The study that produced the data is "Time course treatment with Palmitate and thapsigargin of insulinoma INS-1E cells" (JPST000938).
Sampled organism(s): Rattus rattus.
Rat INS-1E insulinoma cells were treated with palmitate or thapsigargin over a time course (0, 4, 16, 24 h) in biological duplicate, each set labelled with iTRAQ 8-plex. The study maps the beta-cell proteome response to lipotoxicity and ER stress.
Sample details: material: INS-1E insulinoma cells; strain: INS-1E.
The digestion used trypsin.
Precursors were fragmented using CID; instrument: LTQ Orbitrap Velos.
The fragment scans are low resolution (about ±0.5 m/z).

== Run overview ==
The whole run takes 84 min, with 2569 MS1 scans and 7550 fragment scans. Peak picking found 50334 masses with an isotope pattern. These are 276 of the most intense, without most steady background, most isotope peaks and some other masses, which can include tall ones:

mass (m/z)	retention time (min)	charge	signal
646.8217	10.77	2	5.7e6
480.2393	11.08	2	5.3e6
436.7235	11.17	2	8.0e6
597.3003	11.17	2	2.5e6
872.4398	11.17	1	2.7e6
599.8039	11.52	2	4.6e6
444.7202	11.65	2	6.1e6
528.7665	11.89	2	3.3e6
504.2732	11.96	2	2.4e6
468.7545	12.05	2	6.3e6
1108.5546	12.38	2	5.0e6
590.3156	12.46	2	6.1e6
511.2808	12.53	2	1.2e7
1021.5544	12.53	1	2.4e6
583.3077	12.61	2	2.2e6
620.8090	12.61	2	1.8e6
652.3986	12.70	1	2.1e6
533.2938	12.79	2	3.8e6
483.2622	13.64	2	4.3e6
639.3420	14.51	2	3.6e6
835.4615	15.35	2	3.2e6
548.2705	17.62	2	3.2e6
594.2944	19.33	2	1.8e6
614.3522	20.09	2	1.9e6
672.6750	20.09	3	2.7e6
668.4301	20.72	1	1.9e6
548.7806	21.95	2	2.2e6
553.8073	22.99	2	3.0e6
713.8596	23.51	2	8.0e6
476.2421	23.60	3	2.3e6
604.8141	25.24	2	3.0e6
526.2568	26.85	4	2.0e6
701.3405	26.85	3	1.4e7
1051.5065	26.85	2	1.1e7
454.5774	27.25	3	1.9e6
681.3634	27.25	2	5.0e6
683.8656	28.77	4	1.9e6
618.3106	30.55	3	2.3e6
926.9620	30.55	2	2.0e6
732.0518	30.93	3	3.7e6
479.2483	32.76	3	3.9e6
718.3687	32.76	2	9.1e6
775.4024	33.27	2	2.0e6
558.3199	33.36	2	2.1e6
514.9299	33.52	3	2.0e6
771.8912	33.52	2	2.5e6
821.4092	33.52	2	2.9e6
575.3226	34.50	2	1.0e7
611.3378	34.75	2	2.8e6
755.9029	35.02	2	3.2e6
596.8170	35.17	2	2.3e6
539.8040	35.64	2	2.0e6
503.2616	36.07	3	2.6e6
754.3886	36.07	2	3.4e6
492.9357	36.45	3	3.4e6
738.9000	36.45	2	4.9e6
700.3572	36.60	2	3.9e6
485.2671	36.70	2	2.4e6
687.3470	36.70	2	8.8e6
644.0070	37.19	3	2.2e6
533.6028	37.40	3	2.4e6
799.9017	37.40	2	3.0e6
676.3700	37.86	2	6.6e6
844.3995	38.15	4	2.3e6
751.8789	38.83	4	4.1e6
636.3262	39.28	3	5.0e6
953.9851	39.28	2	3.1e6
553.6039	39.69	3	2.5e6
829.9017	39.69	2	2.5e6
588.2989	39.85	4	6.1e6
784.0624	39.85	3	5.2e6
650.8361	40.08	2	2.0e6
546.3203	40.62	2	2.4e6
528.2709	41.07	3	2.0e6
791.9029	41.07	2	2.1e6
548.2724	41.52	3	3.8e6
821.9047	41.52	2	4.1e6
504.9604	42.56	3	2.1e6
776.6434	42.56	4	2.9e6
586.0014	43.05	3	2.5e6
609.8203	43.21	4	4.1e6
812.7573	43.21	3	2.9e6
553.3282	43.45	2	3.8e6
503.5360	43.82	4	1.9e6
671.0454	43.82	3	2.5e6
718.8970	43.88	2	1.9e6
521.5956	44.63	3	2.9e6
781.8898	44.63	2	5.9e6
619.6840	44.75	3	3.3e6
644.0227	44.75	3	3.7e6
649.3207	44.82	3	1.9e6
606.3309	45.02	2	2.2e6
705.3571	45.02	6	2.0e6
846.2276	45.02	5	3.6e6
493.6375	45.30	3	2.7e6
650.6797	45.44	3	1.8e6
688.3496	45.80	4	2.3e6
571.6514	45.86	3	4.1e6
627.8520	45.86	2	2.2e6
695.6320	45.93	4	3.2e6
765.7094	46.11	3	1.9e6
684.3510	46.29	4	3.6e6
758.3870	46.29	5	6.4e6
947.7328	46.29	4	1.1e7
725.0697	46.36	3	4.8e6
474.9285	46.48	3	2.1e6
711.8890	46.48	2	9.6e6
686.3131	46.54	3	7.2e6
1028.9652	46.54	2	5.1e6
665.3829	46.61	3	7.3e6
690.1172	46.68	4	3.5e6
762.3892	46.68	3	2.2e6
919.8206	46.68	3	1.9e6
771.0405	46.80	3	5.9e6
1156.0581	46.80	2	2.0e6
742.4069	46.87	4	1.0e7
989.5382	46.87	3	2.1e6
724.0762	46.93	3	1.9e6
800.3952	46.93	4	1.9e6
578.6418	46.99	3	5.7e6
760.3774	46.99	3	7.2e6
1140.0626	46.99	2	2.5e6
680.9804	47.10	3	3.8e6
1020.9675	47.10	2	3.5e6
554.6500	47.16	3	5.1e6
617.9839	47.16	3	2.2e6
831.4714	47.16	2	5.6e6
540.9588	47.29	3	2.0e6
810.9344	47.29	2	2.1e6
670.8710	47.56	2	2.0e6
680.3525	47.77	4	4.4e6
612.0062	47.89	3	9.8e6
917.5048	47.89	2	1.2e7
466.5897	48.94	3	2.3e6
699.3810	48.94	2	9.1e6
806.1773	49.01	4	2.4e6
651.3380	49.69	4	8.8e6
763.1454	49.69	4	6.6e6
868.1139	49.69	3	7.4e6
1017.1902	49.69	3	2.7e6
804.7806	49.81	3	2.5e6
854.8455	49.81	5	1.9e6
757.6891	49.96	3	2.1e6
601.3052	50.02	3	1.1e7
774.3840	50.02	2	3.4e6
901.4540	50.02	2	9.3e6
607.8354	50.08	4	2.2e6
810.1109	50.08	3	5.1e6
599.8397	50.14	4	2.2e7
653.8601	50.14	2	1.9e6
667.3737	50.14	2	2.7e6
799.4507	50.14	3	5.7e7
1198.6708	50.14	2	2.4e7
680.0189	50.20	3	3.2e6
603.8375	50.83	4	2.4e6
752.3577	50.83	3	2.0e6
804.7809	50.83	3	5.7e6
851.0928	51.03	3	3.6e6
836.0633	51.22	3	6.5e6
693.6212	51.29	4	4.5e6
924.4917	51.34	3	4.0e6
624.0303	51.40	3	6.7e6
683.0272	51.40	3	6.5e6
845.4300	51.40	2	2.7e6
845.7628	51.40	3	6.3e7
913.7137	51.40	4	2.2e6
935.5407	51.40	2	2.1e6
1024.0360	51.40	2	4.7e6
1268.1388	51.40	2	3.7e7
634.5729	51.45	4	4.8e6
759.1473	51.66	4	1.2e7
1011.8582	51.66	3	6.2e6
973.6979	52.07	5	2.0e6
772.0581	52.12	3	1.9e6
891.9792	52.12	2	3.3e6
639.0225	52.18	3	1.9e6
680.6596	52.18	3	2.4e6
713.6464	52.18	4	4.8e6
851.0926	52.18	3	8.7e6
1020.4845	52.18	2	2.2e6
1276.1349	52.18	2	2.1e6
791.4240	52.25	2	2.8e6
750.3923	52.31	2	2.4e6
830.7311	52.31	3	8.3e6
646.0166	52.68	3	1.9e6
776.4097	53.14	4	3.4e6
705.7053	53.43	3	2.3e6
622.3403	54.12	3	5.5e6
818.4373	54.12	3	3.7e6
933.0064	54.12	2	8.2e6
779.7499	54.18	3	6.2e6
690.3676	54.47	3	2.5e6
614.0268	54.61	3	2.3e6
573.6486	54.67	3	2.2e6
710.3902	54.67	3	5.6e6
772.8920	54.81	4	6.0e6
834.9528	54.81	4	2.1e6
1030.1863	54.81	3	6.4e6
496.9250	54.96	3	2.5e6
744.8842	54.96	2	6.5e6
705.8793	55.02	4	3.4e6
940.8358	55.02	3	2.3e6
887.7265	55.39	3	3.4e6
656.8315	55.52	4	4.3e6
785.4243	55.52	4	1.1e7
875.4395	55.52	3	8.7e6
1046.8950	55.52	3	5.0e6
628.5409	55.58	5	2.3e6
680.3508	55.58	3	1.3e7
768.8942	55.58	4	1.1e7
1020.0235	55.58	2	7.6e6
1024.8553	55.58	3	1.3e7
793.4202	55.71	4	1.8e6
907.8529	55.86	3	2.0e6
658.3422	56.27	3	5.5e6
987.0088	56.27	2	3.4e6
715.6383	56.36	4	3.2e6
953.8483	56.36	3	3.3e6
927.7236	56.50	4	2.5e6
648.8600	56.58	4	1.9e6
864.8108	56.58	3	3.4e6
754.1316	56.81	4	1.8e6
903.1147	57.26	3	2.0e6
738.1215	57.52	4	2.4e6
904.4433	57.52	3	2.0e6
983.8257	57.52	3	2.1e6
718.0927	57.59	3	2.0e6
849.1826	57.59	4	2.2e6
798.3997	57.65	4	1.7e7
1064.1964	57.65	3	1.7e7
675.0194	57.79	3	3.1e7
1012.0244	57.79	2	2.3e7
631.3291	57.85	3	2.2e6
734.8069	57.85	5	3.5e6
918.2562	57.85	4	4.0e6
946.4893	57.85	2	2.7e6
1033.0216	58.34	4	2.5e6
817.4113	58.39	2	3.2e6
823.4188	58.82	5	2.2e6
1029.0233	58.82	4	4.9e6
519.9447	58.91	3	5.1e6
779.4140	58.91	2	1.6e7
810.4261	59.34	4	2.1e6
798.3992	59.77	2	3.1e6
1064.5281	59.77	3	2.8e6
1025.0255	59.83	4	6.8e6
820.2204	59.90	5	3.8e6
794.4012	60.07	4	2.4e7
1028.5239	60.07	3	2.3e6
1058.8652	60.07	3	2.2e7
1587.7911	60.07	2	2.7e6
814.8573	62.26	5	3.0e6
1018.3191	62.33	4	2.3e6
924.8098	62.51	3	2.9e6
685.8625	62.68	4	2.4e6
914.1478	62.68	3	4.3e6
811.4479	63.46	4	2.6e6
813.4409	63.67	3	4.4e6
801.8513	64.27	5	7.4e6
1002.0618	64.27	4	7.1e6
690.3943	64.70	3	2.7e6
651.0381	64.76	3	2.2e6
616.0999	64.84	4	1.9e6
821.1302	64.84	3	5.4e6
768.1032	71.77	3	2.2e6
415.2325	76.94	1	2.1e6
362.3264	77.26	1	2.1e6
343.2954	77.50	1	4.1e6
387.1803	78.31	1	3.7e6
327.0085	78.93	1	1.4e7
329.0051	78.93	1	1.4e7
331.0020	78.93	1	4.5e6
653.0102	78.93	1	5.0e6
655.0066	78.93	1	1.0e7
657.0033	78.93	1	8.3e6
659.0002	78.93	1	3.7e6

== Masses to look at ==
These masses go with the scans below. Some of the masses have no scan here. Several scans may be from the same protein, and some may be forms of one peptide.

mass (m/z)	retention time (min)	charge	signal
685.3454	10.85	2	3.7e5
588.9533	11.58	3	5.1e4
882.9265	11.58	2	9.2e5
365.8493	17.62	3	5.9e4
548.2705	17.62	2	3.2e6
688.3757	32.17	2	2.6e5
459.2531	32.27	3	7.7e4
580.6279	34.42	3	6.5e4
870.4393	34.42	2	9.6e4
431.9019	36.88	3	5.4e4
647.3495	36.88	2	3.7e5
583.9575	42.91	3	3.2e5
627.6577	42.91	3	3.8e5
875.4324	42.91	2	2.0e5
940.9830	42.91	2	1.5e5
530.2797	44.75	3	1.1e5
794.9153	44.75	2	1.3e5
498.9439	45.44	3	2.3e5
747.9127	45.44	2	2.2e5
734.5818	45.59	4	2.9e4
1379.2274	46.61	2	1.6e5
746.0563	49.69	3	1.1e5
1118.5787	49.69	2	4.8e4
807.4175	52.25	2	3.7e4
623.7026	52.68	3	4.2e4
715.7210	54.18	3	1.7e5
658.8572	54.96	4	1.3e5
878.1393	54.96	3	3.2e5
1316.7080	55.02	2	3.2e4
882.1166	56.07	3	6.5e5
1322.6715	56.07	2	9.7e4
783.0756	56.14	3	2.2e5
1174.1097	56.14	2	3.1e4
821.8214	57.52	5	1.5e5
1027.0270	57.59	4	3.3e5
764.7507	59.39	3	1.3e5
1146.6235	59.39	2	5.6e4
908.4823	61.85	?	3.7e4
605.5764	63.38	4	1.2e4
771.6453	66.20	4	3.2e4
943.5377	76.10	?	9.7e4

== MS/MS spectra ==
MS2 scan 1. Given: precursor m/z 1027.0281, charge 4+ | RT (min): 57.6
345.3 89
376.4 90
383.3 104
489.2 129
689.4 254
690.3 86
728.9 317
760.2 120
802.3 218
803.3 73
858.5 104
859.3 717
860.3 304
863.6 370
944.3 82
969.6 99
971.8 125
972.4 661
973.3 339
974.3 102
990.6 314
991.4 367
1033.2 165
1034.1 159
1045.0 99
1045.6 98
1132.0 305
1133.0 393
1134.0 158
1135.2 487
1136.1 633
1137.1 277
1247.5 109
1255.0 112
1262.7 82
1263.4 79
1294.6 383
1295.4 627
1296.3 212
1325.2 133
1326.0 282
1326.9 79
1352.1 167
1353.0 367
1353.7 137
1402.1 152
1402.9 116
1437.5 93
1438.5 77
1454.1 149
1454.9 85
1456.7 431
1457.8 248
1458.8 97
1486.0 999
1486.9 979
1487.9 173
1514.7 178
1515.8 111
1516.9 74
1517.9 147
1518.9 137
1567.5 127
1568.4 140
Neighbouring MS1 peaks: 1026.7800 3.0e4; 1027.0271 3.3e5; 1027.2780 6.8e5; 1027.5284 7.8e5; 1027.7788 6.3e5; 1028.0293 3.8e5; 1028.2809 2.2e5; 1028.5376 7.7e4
Candidate sequences:
* (itraq8)-AIAELGIYPAVDPLDSTSRIM(ox)DPNIVGSEHYDVAR (confidence 99%)
From: ATP synthase F(1) complex catalytic subunit beta, mitochondrial (Atp5f1b, P10719, Rattus norvegicus)
Fragment ions:
489.2 → b2
689.4 → b4
690.3 → b4 M+1
728.9 → y13^2+
760.2 → y6
802.3 → b5
803.3 → b5 M+1
859.3 → b6
860.3 → b6 M+1
863.6 → y23^3+
972.4 → b7
973.3 → b7 M+1
990.6 → y27^3+
1033.2 → y9
1132.0 → y20^2+
1294.6 → y23^2+
1325.2 → b22^2+
1352.1 → y24^2+
1402.1 → y25^2+
1437.5 → y26^2+
1456.7 → y13
1457.8 → y13 M+1
1486.0 → y27^2+
1517.9 → b12
1518.9 → b12 M+1
1567.5 → y28^2+

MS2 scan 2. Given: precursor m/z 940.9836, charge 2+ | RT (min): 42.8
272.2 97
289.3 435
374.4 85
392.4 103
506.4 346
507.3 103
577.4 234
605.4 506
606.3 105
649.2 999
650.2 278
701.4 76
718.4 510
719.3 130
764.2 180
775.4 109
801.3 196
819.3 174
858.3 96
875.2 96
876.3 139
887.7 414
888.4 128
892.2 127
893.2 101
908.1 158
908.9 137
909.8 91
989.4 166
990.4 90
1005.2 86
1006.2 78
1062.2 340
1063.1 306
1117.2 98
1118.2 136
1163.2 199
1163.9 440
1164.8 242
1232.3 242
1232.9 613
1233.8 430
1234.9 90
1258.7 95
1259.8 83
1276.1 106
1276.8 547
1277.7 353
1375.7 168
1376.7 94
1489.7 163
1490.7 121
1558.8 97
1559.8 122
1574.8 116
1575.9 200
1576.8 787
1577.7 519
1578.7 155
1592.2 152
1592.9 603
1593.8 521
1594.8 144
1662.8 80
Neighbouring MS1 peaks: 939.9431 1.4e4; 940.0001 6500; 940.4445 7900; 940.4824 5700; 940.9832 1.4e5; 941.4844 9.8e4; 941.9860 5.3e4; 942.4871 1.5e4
Candidate sequences:
* (itraq8)-SNVLTGLQDSSADNR (confidence 99%)
From: Chromobox 4 (Cbx4, A0A8I6ACN6, Rattus norvegicus)
Fragment ions:
289.3 → y2
392.4 → b1
506.4 → b2
507.3 → b2 M+1
577.4 → a3
605.4 → b3
606.3 → b3 M+1
649.2 → y6
650.2 → y6 M+1
701.4 → b4-NH3
718.4 → b4
719.3 → b4 M+1
764.2 → y7
801.3 → b5-H2O
819.3 → b5
875.2 → y8-NH3
876.3 → b6
892.2 → y8
989.4 → b7
990.4 → b7 M+1
1062.2 → y10
1232.9 → b9
1233.8 → b9 M+1
1258.7 → y12-H2O
1259.8 → y12-H2O M+1
1276.8 → y12
1277.7 → y12 M+1
1375.7 → y13
1376.7 → y13 M+1
1489.7 → y14
1490.7 → y14 M+1
1574.8 → b13-H2O
1575.9 → b13-NH3
1592.9 → b13
1593.8 → b13 M+1

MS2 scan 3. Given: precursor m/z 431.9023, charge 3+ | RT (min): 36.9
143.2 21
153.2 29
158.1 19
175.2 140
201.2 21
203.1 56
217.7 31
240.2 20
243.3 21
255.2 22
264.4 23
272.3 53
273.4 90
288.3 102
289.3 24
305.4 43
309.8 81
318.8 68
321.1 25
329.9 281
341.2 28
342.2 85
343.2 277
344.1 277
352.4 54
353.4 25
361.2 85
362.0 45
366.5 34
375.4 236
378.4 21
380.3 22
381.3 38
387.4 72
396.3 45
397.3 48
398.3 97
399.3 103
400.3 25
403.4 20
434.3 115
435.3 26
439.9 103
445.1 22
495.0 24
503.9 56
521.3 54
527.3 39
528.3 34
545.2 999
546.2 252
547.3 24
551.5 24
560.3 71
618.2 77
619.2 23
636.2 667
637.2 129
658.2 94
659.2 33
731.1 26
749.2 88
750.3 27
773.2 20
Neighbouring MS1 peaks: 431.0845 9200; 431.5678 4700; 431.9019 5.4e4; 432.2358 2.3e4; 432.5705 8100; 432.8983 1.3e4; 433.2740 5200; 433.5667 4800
Candidate sequences:
* (itraq8)-ESDIEQLR (confidence 99%)
From: Rho-associated protein kinase 1 (Rock1, Q63644, Rattus norvegicus)
Fragment ions:
175.2 → y1
273.4 → y4^2+
288.3 → y2
329.9 → y5^2+
375.4 → b4^2+
398.3 → y3-H2O
399.3 → y3-NH3
400.3 → y3-NH3 M+1
434.3 → b1
435.3 → b1 M+1
439.9 → b5^2+
521.3 → b2
545.2 → y4
546.2 → y4 M+1
636.2 → b3
637.2 → b3 M+1
658.2 → y5
659.2 → y5 M+1
749.2 → b4
750.3 → b4 M+1

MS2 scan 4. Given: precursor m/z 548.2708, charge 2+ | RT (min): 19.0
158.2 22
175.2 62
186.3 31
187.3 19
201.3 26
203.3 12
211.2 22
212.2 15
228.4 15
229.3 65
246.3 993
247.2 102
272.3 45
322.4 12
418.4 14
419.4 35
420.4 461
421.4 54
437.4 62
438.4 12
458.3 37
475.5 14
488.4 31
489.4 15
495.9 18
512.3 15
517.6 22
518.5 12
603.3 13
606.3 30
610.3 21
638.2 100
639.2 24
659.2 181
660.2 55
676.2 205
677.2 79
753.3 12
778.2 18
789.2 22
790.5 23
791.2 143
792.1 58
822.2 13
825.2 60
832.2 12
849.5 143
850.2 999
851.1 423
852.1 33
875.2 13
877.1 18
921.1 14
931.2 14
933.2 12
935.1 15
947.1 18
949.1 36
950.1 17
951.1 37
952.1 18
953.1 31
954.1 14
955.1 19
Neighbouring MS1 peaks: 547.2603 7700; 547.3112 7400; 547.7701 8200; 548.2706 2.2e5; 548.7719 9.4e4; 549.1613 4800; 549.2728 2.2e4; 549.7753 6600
Candidate sequences:
* (itraq8)-DGNSGDAR (confidence 90%)
From: Immunity-related GTPase Q (Irgq, A0ABK0M2S5, Rattus norvegicus)
Fragment ions:
158.2 → y1-NH3
175.2 → y1
229.3 → y2-NH3
246.3 → y2
420.4 → b1
421.4 → b1 M+1
488.4 → y5-NH3
659.2 → y7-NH3
660.2 → y7-NH3 M+1
676.2 → y7
677.2 → y7 M+1
850.2 → b6
851.1 → b6 M+1

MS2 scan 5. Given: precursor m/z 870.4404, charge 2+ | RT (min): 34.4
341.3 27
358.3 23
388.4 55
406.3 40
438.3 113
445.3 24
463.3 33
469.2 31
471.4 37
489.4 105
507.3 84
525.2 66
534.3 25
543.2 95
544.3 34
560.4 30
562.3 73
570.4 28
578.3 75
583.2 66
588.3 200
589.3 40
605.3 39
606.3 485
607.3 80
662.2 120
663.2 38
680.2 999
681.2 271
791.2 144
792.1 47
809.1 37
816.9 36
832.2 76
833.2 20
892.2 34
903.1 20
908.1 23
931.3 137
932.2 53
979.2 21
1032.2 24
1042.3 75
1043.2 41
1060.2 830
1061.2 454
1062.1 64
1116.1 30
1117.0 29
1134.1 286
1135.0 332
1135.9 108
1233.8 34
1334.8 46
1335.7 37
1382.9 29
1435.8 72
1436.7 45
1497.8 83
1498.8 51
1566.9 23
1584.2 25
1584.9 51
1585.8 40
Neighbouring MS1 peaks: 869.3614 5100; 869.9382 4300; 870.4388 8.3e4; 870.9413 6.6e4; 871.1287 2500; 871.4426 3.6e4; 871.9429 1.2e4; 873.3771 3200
Candidate sequences:
* (itraq8)-TTVPEVEPPQDSH (confidence 99%)
From: Peripherin (Prph, P21807, Rattus norvegicus)
Fragment ions:
406.3 → b1
469.2 → y4-NH3
489.4 → b2-H2O
507.3 → b2
578.3 → a3
583.2 → y5
588.3 → b3-H2O
589.3 → b3-H2O M+1
606.3 → b3
607.3 → b3 M+1
662.2 → y6-H2O
680.2 → y6
681.2 → y6 M+1
791.2 → y7-H2O
809.1 → y7
832.2 → b5
833.2 → b5 M+1
931.3 → b6
932.2 → b6 M+1
1060.2 → b7
1061.2 → b7 M+1
1382.9 → b10
1497.8 → b11
1498.8 → b11 M+1
1566.9 → b12-H2O
1584.9 → b12
1585.8 → b12 M+1

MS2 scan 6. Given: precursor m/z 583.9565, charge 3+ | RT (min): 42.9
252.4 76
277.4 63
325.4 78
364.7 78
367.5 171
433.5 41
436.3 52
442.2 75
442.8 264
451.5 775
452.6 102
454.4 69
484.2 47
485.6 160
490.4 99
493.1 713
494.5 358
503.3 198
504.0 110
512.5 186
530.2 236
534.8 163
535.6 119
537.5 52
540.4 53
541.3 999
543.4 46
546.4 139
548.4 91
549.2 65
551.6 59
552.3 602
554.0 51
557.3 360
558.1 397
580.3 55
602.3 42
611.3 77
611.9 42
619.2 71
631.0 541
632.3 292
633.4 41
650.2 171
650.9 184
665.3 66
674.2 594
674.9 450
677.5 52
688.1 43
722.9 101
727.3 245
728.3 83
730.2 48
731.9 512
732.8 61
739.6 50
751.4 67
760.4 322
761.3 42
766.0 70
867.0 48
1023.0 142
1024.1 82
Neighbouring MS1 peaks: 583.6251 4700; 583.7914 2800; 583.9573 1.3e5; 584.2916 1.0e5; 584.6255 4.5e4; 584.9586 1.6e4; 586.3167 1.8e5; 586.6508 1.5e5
Candidate sequences:
* (ac)-STGDSFETRFEK(itraq8) (confidence 99%)
From: Rho-associated protein kinase 1 (Rock1, Q63644, Rattus norvegicus)
Fragment ions:
442.2 → y4^2+
451.5 → y1
452.6 → y1 M+1
503.3 → b9-H2O^2+
512.5 → b9^2+
541.3 → y11^3+
548.4 → y6-H2O^2+
557.3 → y6^2+
580.3 → y2
619.2 → b6-H2O
631.0 → y7^2+
650.2 → b11^2+
674.2 → y8^2+
722.9 → y9-H2O^2+
727.3 → y3
728.3 → y3 M+1
731.9 → y9^2+
760.4 → y10^2+

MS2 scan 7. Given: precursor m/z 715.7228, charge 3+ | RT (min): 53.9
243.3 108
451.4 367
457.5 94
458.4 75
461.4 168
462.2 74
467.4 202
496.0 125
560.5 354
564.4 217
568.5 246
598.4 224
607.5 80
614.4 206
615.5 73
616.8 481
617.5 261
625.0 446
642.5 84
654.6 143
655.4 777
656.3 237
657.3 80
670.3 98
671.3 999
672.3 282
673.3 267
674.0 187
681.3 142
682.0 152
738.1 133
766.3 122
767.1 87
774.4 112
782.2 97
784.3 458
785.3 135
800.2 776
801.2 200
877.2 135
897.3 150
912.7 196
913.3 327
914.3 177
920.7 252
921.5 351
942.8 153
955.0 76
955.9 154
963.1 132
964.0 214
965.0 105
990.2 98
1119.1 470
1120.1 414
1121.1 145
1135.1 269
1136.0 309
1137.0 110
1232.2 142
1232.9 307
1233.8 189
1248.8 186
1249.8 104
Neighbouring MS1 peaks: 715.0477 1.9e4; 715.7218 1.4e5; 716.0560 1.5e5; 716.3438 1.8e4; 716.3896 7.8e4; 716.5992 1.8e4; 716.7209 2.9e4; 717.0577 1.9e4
Candidate sequences:
* (itraq8)-TLNDELEIIEGM(diox)K(itraq8) (confidence 90%)
From: 60 kDa heat shock protein, mitochondrial (Hspd1, P63039, Rattus norvegicus)
Fragment ions:
451.4 → y1
496.0 → b6^2+
560.5 → b7^2+
614.4 → y2
616.8 → b8^2+
671.3 → y3
672.3 → y3 M+1
738.1 → b10^2+
766.3 → b11^2+
800.2 → y4
801.2 → y4 M+1
877.2 → b5
913.3 → y5
914.3 → y5 M+1

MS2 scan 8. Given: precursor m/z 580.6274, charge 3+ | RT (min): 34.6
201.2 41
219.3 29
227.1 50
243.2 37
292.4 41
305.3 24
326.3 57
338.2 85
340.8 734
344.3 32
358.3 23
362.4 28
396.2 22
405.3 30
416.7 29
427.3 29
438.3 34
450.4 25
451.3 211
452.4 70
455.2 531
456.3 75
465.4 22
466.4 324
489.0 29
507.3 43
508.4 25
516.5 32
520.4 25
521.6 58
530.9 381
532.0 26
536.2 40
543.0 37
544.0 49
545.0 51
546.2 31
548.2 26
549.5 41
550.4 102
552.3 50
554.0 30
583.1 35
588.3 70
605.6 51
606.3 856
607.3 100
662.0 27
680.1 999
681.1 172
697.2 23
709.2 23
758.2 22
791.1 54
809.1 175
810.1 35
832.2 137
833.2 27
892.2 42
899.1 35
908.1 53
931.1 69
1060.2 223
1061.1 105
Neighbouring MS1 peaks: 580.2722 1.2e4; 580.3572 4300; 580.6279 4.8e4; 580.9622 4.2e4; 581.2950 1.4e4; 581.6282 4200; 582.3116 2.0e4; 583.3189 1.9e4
Same neutral mass as scan 5, in a different charge state and at about the same time. Shared peaks include scan 5's b3, b5, b7, y5, y6 and y7.
Candidate sequences:
* (itraq8)-TTVPEVEPPQDSH (confidence 99%)
From: Peripherin (Prph, P21807, Rattus norvegicus)
Fragment ions:
340.8 → y6^2+
455.2 → y8^2+
466.4 → b6^2+
489.0 → b2-H2O
530.9 → b7^2+
583.1 → y5
606.3 → b3
607.3 → b3 M+1
680.1 → y6
681.1 → y6 M+1
809.1 → y7
810.1 → y7 M+1
832.2 → b5
833.2 → b5 M+1
908.1 → y8
1060.2 → b7
1061.1 → b7 M+1

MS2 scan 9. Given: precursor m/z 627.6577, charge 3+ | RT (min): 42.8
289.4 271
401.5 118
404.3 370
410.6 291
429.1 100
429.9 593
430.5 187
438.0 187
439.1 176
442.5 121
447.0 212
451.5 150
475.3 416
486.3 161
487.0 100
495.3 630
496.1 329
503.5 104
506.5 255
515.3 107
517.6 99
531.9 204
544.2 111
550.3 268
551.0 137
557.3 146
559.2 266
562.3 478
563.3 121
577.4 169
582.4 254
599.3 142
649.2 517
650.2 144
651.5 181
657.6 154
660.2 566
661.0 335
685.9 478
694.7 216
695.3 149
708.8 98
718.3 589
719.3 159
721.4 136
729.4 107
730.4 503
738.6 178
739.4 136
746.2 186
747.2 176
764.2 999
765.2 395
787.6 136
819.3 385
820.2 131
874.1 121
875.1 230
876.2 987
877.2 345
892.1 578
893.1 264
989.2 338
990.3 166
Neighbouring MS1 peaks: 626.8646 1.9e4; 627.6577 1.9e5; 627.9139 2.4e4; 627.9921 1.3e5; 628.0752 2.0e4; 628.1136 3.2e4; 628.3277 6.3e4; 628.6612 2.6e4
The same neutral mass as scan 2, in a different charge state and at about the same time. Shared peaks include scan 2's b4, b5, b6, y6, y7 and y8.
Candidate sequences:
* (itraq8)-SNVLTGLQDSSADNR (confidence 99%)
From: Chromobox 4 (Cbx4, A0A8I6ACN6, Rattus norvegicus)
Fragment ions:
404.3 → y3
447.0 → y8^2+
475.3 → y4
495.3 → b7^2+
503.5 → y9^2+
531.9 → y10^2+
544.2 → y5-H2O
559.2 → b8^2+
562.3 → y5
563.3 → y5 M+1
582.4 → y11^2+
649.2 → y6
650.2 → y6 M+1
651.5 → b10-H2O^2+
660.2 → b10^2+
718.3 → b4
719.3 → b4 M+1
730.4 → b12-H2O^2+
764.2 → y7
765.2 → y7 M+1
819.3 → b5
820.2 → b5 M+1
876.2 → b6
877.2 → b6 M+1
892.1 → y8
893.1 → y8 M+1

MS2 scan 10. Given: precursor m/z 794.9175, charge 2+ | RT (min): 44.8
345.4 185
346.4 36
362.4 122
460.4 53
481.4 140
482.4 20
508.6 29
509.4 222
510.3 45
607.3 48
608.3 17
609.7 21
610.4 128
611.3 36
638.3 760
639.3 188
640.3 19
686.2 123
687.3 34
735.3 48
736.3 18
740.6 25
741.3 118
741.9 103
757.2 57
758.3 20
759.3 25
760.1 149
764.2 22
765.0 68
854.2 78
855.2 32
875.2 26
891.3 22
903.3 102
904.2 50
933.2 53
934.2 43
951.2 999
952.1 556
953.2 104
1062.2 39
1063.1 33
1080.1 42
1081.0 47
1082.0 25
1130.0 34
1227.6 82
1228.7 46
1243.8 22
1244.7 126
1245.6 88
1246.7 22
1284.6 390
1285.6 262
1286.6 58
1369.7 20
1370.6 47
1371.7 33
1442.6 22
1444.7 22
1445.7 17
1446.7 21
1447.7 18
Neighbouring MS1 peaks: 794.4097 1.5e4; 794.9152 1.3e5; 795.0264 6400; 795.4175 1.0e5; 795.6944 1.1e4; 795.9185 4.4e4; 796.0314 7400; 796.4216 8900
Candidate sequences:
* (itraq8)-GFEPPAPEDLGR (confidence 99%)
From: DNA-directed RNA polymerase II subunit GRINL1A (Polr2m, Q91XQ4, Rattus norvegicus)
Fragment ions:
345.4 → y3
362.4 → b1
460.4 → y4
481.4 → a2
509.4 → b2
510.3 → b2 M+1
610.4 → a3
638.3 → b3
639.3 → b3 M+1
686.2 → y6
687.3 → y6 M+1
735.3 → b4
736.3 → b4 M+1
757.2 → y7
758.3 → y7 M+1
903.3 → b6
904.2 → b6 M+1
951.2 → y9
952.1 → y9 M+1
1227.6 → y11
1228.7 → y11 M+1
1244.7 → b9
1245.6 → b9 M+1

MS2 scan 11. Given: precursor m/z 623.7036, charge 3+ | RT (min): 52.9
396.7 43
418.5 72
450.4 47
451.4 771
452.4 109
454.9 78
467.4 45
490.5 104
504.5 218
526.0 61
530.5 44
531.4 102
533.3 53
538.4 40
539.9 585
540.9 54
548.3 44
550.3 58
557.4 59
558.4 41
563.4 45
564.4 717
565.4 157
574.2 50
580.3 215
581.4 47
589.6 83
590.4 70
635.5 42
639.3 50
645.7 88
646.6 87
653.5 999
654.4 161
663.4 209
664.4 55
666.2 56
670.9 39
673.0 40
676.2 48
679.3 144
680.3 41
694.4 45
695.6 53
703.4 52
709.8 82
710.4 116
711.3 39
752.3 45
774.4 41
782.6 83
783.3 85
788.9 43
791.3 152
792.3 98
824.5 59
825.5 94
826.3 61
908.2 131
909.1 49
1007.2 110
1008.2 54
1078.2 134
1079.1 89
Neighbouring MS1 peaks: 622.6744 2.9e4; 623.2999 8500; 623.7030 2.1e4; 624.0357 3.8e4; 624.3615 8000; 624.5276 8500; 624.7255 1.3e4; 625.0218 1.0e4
Candidate sequences:
* (itraq8)-LIDDM(ox)VAQVLK(itraq8) (confidence 99%)
From: Isocitrate dehydrogenase [NADP], mitochondrial (Idh2, P56574, Rattus norvegicus)
Fragment ions:
451.4 → y1
452.4 → y1 M+1
504.5 → b6^2+
539.9 → b7^2+
564.4 → y2
565.4 → y2 M+1
653.5 → b9^2+
663.4 → y3
664.4 → y3 M+1
709.8 → b10^2+
791.3 → y4
792.3 → y4 M+1

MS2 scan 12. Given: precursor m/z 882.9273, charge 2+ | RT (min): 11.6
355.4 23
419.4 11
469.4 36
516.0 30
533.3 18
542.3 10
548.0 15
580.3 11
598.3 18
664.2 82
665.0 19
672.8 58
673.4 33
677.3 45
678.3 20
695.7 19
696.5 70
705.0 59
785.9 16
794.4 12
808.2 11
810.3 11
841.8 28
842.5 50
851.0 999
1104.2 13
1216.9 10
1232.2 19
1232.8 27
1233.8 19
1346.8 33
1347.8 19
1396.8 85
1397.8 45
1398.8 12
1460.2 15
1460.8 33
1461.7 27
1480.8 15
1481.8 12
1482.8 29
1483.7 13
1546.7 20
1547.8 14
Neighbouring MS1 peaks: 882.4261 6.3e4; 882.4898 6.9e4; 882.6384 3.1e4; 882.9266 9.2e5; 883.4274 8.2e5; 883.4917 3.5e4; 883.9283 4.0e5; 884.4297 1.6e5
Candidate sequences:
* (ac)-AQDQGEK(itraq8)ENPM(ox)R (confidence 90%)
From: Large ribosomal subunit protein uL5 (Rpl11, P62914, Rattus norvegicus)
Fragment ions:
419.4 → y3
705.0 → y9^2+
1232.8 → b8
1233.8 → b8 M+1
1346.8 → b9
1347.8 → b9 M+1

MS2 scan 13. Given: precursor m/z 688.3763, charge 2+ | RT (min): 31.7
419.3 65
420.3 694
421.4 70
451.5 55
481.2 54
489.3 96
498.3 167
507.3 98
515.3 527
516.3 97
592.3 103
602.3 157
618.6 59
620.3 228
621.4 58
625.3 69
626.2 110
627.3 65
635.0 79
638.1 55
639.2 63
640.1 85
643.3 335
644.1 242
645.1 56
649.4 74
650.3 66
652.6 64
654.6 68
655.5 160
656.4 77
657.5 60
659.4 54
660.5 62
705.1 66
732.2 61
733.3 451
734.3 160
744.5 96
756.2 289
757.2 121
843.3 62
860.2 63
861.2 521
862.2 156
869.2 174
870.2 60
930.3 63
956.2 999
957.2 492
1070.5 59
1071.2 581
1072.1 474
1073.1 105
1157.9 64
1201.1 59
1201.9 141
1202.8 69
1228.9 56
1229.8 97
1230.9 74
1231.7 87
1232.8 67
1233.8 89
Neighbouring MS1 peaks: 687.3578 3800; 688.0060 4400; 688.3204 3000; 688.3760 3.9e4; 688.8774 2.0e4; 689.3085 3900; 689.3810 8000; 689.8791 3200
Candidate sequences:
* (itraq8)-DSLIQPQDR (confidence 99%)
From: Inner nuclear membrane protein Man1 (Lemd3, A0A8I6GK62, Rattus norvegicus)
Fragment ions:
420.3 → b1
421.4 → b1 M+1
489.3 → b2-H2O
498.3 → y4-NH3
507.3 → b2
515.3 → y4
516.3 → y4 M+1
592.3 → a3
602.3 → b3-H2O
620.3 → b3
621.4 → b3 M+1
625.3 → y5-H2O
626.2 → y5-NH3
643.3 → y5
733.3 → b4
734.3 → b4 M+1
756.2 → y6
757.2 → y6 M+1
861.2 → b5
862.2 → b5 M+1
869.2 → y7
870.2 → y7 M+1
956.2 → y8
957.2 → y8 M+1

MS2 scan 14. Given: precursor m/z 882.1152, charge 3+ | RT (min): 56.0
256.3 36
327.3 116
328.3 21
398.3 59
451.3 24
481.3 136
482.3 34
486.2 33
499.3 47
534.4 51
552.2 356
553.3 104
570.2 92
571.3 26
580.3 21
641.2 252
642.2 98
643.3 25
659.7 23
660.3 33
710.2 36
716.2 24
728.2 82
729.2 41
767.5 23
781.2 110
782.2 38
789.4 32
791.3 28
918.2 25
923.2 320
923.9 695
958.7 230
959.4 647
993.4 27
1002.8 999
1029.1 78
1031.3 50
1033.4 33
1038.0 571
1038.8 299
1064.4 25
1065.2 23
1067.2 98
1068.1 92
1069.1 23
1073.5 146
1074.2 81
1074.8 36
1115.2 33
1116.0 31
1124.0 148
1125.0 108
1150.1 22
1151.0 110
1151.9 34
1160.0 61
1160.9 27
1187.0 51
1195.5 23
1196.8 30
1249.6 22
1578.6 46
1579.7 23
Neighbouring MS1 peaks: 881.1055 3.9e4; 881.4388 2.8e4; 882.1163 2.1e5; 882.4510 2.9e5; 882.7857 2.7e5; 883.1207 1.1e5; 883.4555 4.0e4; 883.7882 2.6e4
Candidate sequences:
* (ac)-AAAAATAASAPQQLSDEELFSQLRR (confidence 90%)
From: Inner nuclear membrane protein Man1 (Lemd3, A0A8I6GK62, Rattus norvegicus)
Fragment ions:
256.3 → b3
327.3 → b4
398.3 → b5
481.3 → b6-H2O
482.3 → b6-H2O M+1
499.3 → b6
552.2 → b7-H2O
553.3 → b7-H2O M+1
570.2 → b7
571.3 → b7 M+1
641.2 → b8
642.2 → b8 M+1
728.2 → b9
729.2 → b9 M+1
781.2 → b10-H2O
782.2 → b10-H2O M+1
789.4 → y6-NH3
923.9 → y15^2+
959.4 → y16^2+
1002.8 → y17^2+
1038.0 → y18^2+
1073.5 → y19^2+
1124.0 → y20^2+
1151.0 → y21-NH3^2+ or y21-H2O^2+
1578.6 → b17-H2O

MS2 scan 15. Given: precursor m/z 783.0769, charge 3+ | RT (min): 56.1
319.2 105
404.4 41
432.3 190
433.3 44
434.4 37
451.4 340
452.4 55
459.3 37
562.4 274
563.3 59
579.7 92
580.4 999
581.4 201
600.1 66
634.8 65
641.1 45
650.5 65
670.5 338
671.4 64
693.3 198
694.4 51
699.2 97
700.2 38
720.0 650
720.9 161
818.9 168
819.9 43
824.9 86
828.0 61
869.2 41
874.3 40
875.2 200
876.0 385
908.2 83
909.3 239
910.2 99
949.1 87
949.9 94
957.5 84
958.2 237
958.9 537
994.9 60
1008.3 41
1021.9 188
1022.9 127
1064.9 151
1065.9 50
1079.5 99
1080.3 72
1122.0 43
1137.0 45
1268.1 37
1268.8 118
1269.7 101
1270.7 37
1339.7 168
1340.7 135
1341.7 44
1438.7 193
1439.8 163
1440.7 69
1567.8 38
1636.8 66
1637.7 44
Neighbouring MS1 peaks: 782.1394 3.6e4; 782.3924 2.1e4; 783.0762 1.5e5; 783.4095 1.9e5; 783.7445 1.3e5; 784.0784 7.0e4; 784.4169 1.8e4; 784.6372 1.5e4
Candidate sequences:
* (ac)-M(ox)ELPAVGEHVFAVESIEK(itraq8) (confidence 99%)
From: Chromobox 4 (Cbx4, A0A8I6ACN6, Rattus norvegicus)
Fragment ions:
319.2 → b2
404.4 → a3
432.3 → b3
451.4 → y1
452.4 → y1 M+1
562.4 → y2-H2O
580.4 → y2
581.4 → y2 M+1
600.1 → b5
634.8 → b11^2+
670.5 → b12^2+
693.3 → y3
694.4 → y3 M+1
699.2 → b6
700.2 → b6 M+1
720.0 → b13^2+
818.9 → b15-H2O^2+
824.9 → y12^2+
828.0 → b15^2+
949.1 → b17^2+
958.9 → y15^2+
1079.5 → y7 or y17^2+
1268.8 → b11
1269.7 → b11 M+1
1339.7 → b12
1340.7 → b12 M+1
1438.7 → b13
1439.8 → b13 M+1
1567.8 → b14
1636.8 → b15-H2O
1637.7 → b15-H2O M+1

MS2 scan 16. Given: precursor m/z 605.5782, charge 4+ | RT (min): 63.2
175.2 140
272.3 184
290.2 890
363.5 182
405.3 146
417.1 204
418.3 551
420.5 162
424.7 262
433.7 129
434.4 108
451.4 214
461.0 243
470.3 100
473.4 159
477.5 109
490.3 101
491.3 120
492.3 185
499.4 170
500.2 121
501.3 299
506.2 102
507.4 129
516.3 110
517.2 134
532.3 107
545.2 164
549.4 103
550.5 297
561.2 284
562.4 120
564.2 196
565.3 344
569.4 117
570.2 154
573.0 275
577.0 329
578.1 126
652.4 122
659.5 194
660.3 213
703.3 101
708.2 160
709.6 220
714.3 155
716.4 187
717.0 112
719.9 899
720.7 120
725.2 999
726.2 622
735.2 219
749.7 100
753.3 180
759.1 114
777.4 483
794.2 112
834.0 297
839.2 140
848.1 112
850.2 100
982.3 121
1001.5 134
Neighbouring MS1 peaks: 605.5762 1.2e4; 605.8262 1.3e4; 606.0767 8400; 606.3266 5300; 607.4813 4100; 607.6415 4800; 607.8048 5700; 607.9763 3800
Candidate sequences:
* (itraq8)-LFSTLDPELM(ox)LNPENLPR (confidence 99%)
From: Golgin A3 (Golga3, D3ZLD5, Rattus norvegicus)
Fragment ions:
175.2 → y1
272.3 → y2
418.3 → b1
499.4 → y4
550.5 → y9^2+
565.3 → b2
652.4 → b3
719.9 → y12^2+
725.2 → y6
777.4 → y13^2+
834.0 → y14^2+
839.2 → y7 or b12-H2O^2+
848.1 → b12^2+
1001.5 → y17^2+

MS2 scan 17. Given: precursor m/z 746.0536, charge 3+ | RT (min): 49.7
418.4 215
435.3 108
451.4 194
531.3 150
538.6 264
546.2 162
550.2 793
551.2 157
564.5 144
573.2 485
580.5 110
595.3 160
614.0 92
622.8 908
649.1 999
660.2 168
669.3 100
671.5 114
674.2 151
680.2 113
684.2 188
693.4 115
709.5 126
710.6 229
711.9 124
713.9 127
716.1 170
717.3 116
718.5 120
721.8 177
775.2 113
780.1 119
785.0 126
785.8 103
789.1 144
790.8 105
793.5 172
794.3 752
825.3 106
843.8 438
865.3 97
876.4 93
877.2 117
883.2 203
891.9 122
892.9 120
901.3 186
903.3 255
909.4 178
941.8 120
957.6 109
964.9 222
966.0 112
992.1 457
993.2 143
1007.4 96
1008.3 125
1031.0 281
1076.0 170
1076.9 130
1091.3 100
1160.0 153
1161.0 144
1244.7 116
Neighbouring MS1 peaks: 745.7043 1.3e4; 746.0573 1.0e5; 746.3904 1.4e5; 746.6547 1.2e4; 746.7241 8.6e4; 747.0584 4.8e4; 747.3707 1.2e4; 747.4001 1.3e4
Candidate sequences:
* (itraq8)-LQQTQNQVDEVVDIM(ox)R (confidence 99%)
From: Vesicle-associated membrane protein 3 (Vamp3, P63025, Rattus norvegicus)
Fragment ions:
435.3 → y3
546.2 → b2 or y9^2+
550.2 → y4
551.2 → y4 M+1
573.2 → b7^2+
622.8 → b8^2+
649.1 → y5
674.2 → b3
680.2 → b9^2+
794.3 → b11^2+
843.8 → b12^2+
877.2 → y7
903.3 → b5
992.1 → y8
993.2 → y8 M+1
1091.3 → y9
1244.7 → b8

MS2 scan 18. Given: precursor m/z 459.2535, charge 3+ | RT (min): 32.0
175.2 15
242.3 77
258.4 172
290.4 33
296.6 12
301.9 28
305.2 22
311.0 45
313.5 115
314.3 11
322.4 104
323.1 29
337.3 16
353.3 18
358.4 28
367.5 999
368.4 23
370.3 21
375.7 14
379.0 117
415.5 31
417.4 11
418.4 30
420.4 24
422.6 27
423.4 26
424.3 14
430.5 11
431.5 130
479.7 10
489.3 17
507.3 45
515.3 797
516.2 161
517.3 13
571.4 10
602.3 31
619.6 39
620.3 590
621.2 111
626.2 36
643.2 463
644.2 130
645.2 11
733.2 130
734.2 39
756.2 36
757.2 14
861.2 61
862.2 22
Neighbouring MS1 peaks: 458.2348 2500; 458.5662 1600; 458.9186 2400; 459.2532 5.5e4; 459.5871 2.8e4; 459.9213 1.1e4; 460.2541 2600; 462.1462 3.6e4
Same neutral mass as scan 13, in a different charge state and at about the same time. Recurring here: that scan's b2, b3, b4, y4, y5 and y6.
Candidate sequences:
* (itraq8)-DSLIQPQDR (confidence 99%)
From: Inner nuclear membrane protein Man1 (Lemd3, A0A8I6GK62, Rattus norvegicus)
Fragment ions:
258.4 → y4^2+
313.5 → y5-H2O^2+ or y5-NH3^2+
322.4 → y5^2+
367.5 → b4^2+
379.0 → y6^2+
431.5 → b5^2+
507.3 → b2
515.3 → y4
516.2 → y4 M+1
602.3 → b3-H2O
620.3 → b3
621.2 → b3 M+1
626.2 → y5-NH3
643.2 → y5
644.2 → y5 M+1
733.2 → b4
734.2 → b4 M+1
756.2 → y6
757.2 → y6 M+1

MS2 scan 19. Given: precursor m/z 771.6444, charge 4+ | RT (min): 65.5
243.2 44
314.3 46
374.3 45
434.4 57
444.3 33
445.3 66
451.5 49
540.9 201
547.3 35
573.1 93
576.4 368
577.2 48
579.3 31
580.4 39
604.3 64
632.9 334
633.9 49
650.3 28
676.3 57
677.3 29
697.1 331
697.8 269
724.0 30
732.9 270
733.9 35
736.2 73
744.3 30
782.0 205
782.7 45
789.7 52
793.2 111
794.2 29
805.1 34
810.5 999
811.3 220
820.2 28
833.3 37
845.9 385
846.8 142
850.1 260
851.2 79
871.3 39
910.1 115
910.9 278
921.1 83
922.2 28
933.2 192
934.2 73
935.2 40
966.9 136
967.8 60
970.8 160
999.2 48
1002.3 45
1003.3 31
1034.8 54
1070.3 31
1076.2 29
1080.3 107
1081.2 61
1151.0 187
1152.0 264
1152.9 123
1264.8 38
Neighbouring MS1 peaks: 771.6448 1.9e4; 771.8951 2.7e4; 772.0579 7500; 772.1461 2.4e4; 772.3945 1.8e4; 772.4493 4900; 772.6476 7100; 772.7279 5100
Candidate sequences:
* (itraq8)-ELEEQFALEAGGYQAGAARLEEELR (confidence 90%)
From: Peripherin (Prph, P21807, Rattus norvegicus)
Fragment ions:
540.9 → b6^2+ or y15^3+
547.3 → b2
576.4 → b7^2+
632.9 → b8^2+
676.3 → b3
677.3 → b3 M+1
697.1 → b9^2+
732.9 → b10^2+
782.0 → y14^2+
789.7 → b12^2+
805.1 → b4
810.5 → y15^2+
845.9 → y16^2+
871.3 → b13^2+
910.9 → y17^2+
933.2 → b5
934.2 → b5 M+1
966.9 → y18^2+
970.8 → b15^2+
1002.3 → y19^2+
1034.8 → b17^2+
1070.3 → b18^2+
1080.3 → b6
1081.2 → b6 M+1

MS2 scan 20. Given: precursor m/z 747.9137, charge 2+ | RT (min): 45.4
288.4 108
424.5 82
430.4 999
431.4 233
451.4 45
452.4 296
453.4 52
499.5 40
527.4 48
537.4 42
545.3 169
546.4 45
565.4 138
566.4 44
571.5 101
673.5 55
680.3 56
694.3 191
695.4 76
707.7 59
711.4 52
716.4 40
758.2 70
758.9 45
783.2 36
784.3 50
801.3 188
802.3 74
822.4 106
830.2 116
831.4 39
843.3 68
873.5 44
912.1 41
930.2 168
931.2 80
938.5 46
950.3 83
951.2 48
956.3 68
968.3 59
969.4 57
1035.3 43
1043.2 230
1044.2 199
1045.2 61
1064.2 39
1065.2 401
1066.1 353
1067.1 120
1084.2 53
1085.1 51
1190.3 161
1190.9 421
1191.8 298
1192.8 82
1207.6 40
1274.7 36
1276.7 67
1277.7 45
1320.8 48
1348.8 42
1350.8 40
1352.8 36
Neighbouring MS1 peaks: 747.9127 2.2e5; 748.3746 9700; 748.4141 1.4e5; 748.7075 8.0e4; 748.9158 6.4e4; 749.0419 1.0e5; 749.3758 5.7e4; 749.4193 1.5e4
Candidate sequences:
* (itraq8)-FLEQQN(deam)AALR (confidence 98%)
From: Peripherin (Prph, P21807, Rattus norvegicus)
Fragment ions:
430.4 → y4
431.4 → y4 M+1
452.4 → b1
453.4 → b1 M+1
537.4 → a2
545.3 → y5
546.4 → y5 M+1
565.4 → b2
566.4 → b2 M+1
673.5 → y6
694.3 → b3
695.4 → b3 M+1
784.3 → y7-NH3
801.3 → y7
802.3 → y7 M+1
822.4 → b4
930.2 → y8
931.2 → y8 M+1
950.3 → b5
951.2 → b5 M+1
1043.2 → y9
1065.2 → b6
1207.6 → b8
1320.8 → b9

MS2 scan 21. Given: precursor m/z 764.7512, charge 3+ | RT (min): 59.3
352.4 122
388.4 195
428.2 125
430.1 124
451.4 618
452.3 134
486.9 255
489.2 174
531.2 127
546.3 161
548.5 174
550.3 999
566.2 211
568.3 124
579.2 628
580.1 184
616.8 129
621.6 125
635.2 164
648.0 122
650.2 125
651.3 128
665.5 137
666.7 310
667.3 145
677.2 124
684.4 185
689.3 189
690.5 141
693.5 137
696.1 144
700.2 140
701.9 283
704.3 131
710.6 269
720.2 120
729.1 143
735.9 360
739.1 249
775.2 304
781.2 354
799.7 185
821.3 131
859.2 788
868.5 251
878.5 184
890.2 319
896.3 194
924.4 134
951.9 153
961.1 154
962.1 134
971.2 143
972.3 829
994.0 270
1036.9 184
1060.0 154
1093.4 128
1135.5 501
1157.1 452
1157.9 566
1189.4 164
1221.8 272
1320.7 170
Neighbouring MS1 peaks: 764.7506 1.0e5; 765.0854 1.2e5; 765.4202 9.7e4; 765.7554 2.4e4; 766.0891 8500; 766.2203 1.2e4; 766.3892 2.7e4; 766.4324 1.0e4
Compared with scan 1, this peptide measures about 1812.85 Da lighter. Recurring here: scan 1's b2, b4, b6 and b7. Moved by the same mass, divided by the ion's charge: scan 1's y27^2+ to 579.2 (y11^2+ here).
Candidate sequences:
* (itraq8)-AIAELGIYPAVDPLDSTSR (confidence 90%)
From: ATP synthase F(1) complex catalytic subunit beta, mitochondrial (Atp5f1b, P10719, Rattus norvegicus)
Fragment ions:
489.2 → b2
579.2 → y11^2+
616.8 → b9^2+
689.3 → b4
701.9 → b11^2+
775.2 → y7
859.2 → b6
890.2 → y8
972.3 → b7
1135.5 → b8

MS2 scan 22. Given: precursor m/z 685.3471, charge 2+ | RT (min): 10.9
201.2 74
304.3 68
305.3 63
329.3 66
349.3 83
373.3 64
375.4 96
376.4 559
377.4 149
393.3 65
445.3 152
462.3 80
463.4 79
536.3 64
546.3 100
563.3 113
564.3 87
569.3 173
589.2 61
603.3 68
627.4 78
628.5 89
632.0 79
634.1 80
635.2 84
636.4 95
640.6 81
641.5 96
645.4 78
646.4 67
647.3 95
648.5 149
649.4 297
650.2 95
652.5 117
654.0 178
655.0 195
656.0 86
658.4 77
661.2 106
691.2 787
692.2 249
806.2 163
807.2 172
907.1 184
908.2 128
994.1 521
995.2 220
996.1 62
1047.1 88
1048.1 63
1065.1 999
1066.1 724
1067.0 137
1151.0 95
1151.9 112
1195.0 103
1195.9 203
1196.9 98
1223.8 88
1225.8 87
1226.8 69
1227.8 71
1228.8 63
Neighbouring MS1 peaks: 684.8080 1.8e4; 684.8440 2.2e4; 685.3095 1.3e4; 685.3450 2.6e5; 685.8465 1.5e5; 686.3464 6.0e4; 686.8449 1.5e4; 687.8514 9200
Candidate sequences:
* (itraq8)-ASTDGATATDR (confidence 99%)
From: Zinc finger CCCH-type containing 4 (Zc3h4, A0A8I6G746, Rattus norvegicus)
Fragment ions:
376.4 → b1
377.4 → b1 M+1
536.3 → a3
563.3 → y5
634.1 → y6
661.2 → b4-H2O
691.2 → y7
692.2 → y7 M+1
806.2 → y8
807.2 → b6
907.1 → y9
994.1 → y10
995.2 → y10 M+1

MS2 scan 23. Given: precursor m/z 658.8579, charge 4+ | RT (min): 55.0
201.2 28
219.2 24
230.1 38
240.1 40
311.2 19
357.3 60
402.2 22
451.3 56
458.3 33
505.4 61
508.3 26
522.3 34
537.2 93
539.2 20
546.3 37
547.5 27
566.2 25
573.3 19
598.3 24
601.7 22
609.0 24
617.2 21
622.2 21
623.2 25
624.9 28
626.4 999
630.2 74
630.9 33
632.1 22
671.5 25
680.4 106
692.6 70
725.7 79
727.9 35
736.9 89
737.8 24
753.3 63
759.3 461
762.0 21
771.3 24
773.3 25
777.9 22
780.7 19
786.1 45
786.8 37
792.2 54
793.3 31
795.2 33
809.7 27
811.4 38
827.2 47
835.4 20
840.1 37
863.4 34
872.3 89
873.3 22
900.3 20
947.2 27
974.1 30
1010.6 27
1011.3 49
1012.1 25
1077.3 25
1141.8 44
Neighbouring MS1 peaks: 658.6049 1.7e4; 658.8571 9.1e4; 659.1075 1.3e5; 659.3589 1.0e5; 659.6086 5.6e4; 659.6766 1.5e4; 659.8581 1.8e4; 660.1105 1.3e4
Candidate sequences:
* (ac)-ASGVTVNDEVIK(itraq8)VFNDM(ox)K(itraq8) (confidence 99%)
From: Cofilin 2, muscle (Predicted), isoform CRA_b (Cfl2, A6HBL2, Rattus norvegicus)
Fragment ions:
201.2 → b2
230.1 → a3
240.1 → b3-H2O
451.3 → y1
537.2 → y6^2+
539.2 → b6-H2O
598.3 → y2
759.3 → y14^3+

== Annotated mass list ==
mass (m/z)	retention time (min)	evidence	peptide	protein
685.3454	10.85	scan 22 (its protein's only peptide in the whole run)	(itraq8)-ASTDGATATDR	Zc3h4 (rests on one peptide)
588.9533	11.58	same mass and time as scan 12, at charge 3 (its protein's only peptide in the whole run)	(ac)-AQDQGEK(itraq8)ENPM(ox)R	Rpl11 (rests on one peptide)
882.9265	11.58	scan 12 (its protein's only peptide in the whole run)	(ac)-AQDQGEK(itraq8)ENPM(ox)R	Rpl11 (rests on one peptide)
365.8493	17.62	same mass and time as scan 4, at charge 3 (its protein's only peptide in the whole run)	(itraq8)-DGNSGDAR	Irgq (rests on one peptide)
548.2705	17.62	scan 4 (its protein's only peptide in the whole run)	(itraq8)-DGNSGDAR	Irgq (rests on one peptide)
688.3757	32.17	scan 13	(itraq8)-DSLIQPQDR	Lemd3
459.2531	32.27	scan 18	(itraq8)-DSLIQPQDR	Lemd3
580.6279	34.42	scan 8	(itraq8)-TTVPEVEPPQDSH	Prph
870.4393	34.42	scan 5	(itraq8)-TTVPEVEPPQDSH	Prph
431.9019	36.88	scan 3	(itraq8)-ESDIEQLR	Rock1
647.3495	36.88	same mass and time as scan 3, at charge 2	(itraq8)-ESDIEQLR	Rock1
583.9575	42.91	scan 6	(ac)-STGDSFETRFEK(itraq8)	Rock1
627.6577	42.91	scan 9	(itraq8)-SNVLTGLQDSSADNR	Cbx4
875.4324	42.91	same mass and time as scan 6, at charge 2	(ac)-STGDSFETRFEK(itraq8)	Rock1
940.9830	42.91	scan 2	(itraq8)-SNVLTGLQDSSADNR	Cbx4
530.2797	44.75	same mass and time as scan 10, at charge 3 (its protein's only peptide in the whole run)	(itraq8)-GFEPPAPEDLGR	Polr2m (rests on one peptide)
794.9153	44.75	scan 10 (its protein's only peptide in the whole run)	(itraq8)-GFEPPAPEDLGR	Polr2m (rests on one peptide)
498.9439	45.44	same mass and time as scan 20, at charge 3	(itraq8)-FLEQQN(deam)AALR	Prph
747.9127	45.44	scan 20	(itraq8)-FLEQQN(deam)AALR	Prph
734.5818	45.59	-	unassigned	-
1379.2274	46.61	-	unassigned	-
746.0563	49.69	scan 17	(itraq8)-LQQTQNQVDEVVDIM(ox)R	Vamp3
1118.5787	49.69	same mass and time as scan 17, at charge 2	(itraq8)-LQQTQNQVDEVVDIM(ox)R	Vamp3
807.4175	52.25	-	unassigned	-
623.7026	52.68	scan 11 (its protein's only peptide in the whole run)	(itraq8)-LIDDM(ox)VAQVLK(itraq8)	Idh2 (rests on one peptide)
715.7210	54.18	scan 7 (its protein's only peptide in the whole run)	(itraq8)-TLNDELEIIEGM(diox)K(itraq8)	Hspd1 (rests on one peptide)
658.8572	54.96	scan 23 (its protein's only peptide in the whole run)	(ac)-ASGVTVNDEVIK(itraq8)VFNDM(ox)K(itraq8)	Cfl2 (rests on one peptide)
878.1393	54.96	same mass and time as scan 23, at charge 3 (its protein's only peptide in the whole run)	(ac)-ASGVTVNDEVIK(itraq8)VFNDM(ox)K(itraq8)	Cfl2 (rests on one peptide)
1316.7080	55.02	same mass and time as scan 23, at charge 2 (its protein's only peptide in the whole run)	(ac)-ASGVTVNDEVIK(itraq8)VFNDM(ox)K(itraq8)	Cfl2 (rests on one peptide)
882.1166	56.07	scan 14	(ac)-AAAAATAASAPQQLSDEELFSQLRR	Lemd3
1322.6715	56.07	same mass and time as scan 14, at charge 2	(ac)-AAAAATAASAPQQLSDEELFSQLRR	Lemd3
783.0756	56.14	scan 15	(ac)-M(ox)ELPAVGEHVFAVESIEK(itraq8)	Cbx4
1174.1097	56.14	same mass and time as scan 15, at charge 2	(ac)-M(ox)ELPAVGEHVFAVESIEK(itraq8)	Cbx4
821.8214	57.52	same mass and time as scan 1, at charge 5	(itraq8)-AIAELGIYPAVDPLDSTSRIM(ox)DPNIVGSEHYDVAR	Atp5f1b
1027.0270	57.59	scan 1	(itraq8)-AIAELGIYPAVDPLDSTSRIM(ox)DPNIVGSEHYDVAR	Atp5f1b
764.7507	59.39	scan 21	(itraq8)-AIAELGIYPAVDPLDSTSR	Atp5f1b
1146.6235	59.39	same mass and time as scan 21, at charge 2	(itraq8)-AIAELGIYPAVDPLDSTSR	Atp5f1b
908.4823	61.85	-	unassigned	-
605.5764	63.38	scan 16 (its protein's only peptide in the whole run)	(itraq8)-LFSTLDPELM(ox)LNPENLPR	Golga3 (rests on one peptide)
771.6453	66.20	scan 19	(itraq8)-ELEEQFALEAGGYQAGAARLEEELR	Prph
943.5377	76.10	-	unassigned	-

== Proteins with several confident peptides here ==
- Scans 1 and 21: 2 peptides of ATP synthase F(1) complex catalytic subunit beta, mitochondrial (Atp5f1b, P10719, Rattus norvegicus). These scans cover residues 388-422 of its 529 residues.
- Scans 2, 9 and 15: 2 peptides of Chromobox 4 (Cbx4, A0A8I6ACN6, Rattus norvegicus). These scans cover residues 1-18 and 90-104 of its 551 residues.
- Scans 3 and 6: 2 peptides of Rho-associated protein kinase 1 (Rock1, Q63644, Rattus norvegicus). These scans cover residues 2-13 and 1084-1091 of its 1369 residues.
- Scans 5, 8, 19 and 20: 3 peptides of Peripherin (Prph, P21807, Rattus norvegicus). These scans cover residues 114-123, 339-363 and 418-430 of its 468 residues.
- Scans 13, 14 and 18: 2 peptides of Inner nuclear membrane protein Man1 (Lemd3, A0A8I6GK62, Rattus norvegicus). These scans cover residues 2-26 and 704-712 of its 914 residues.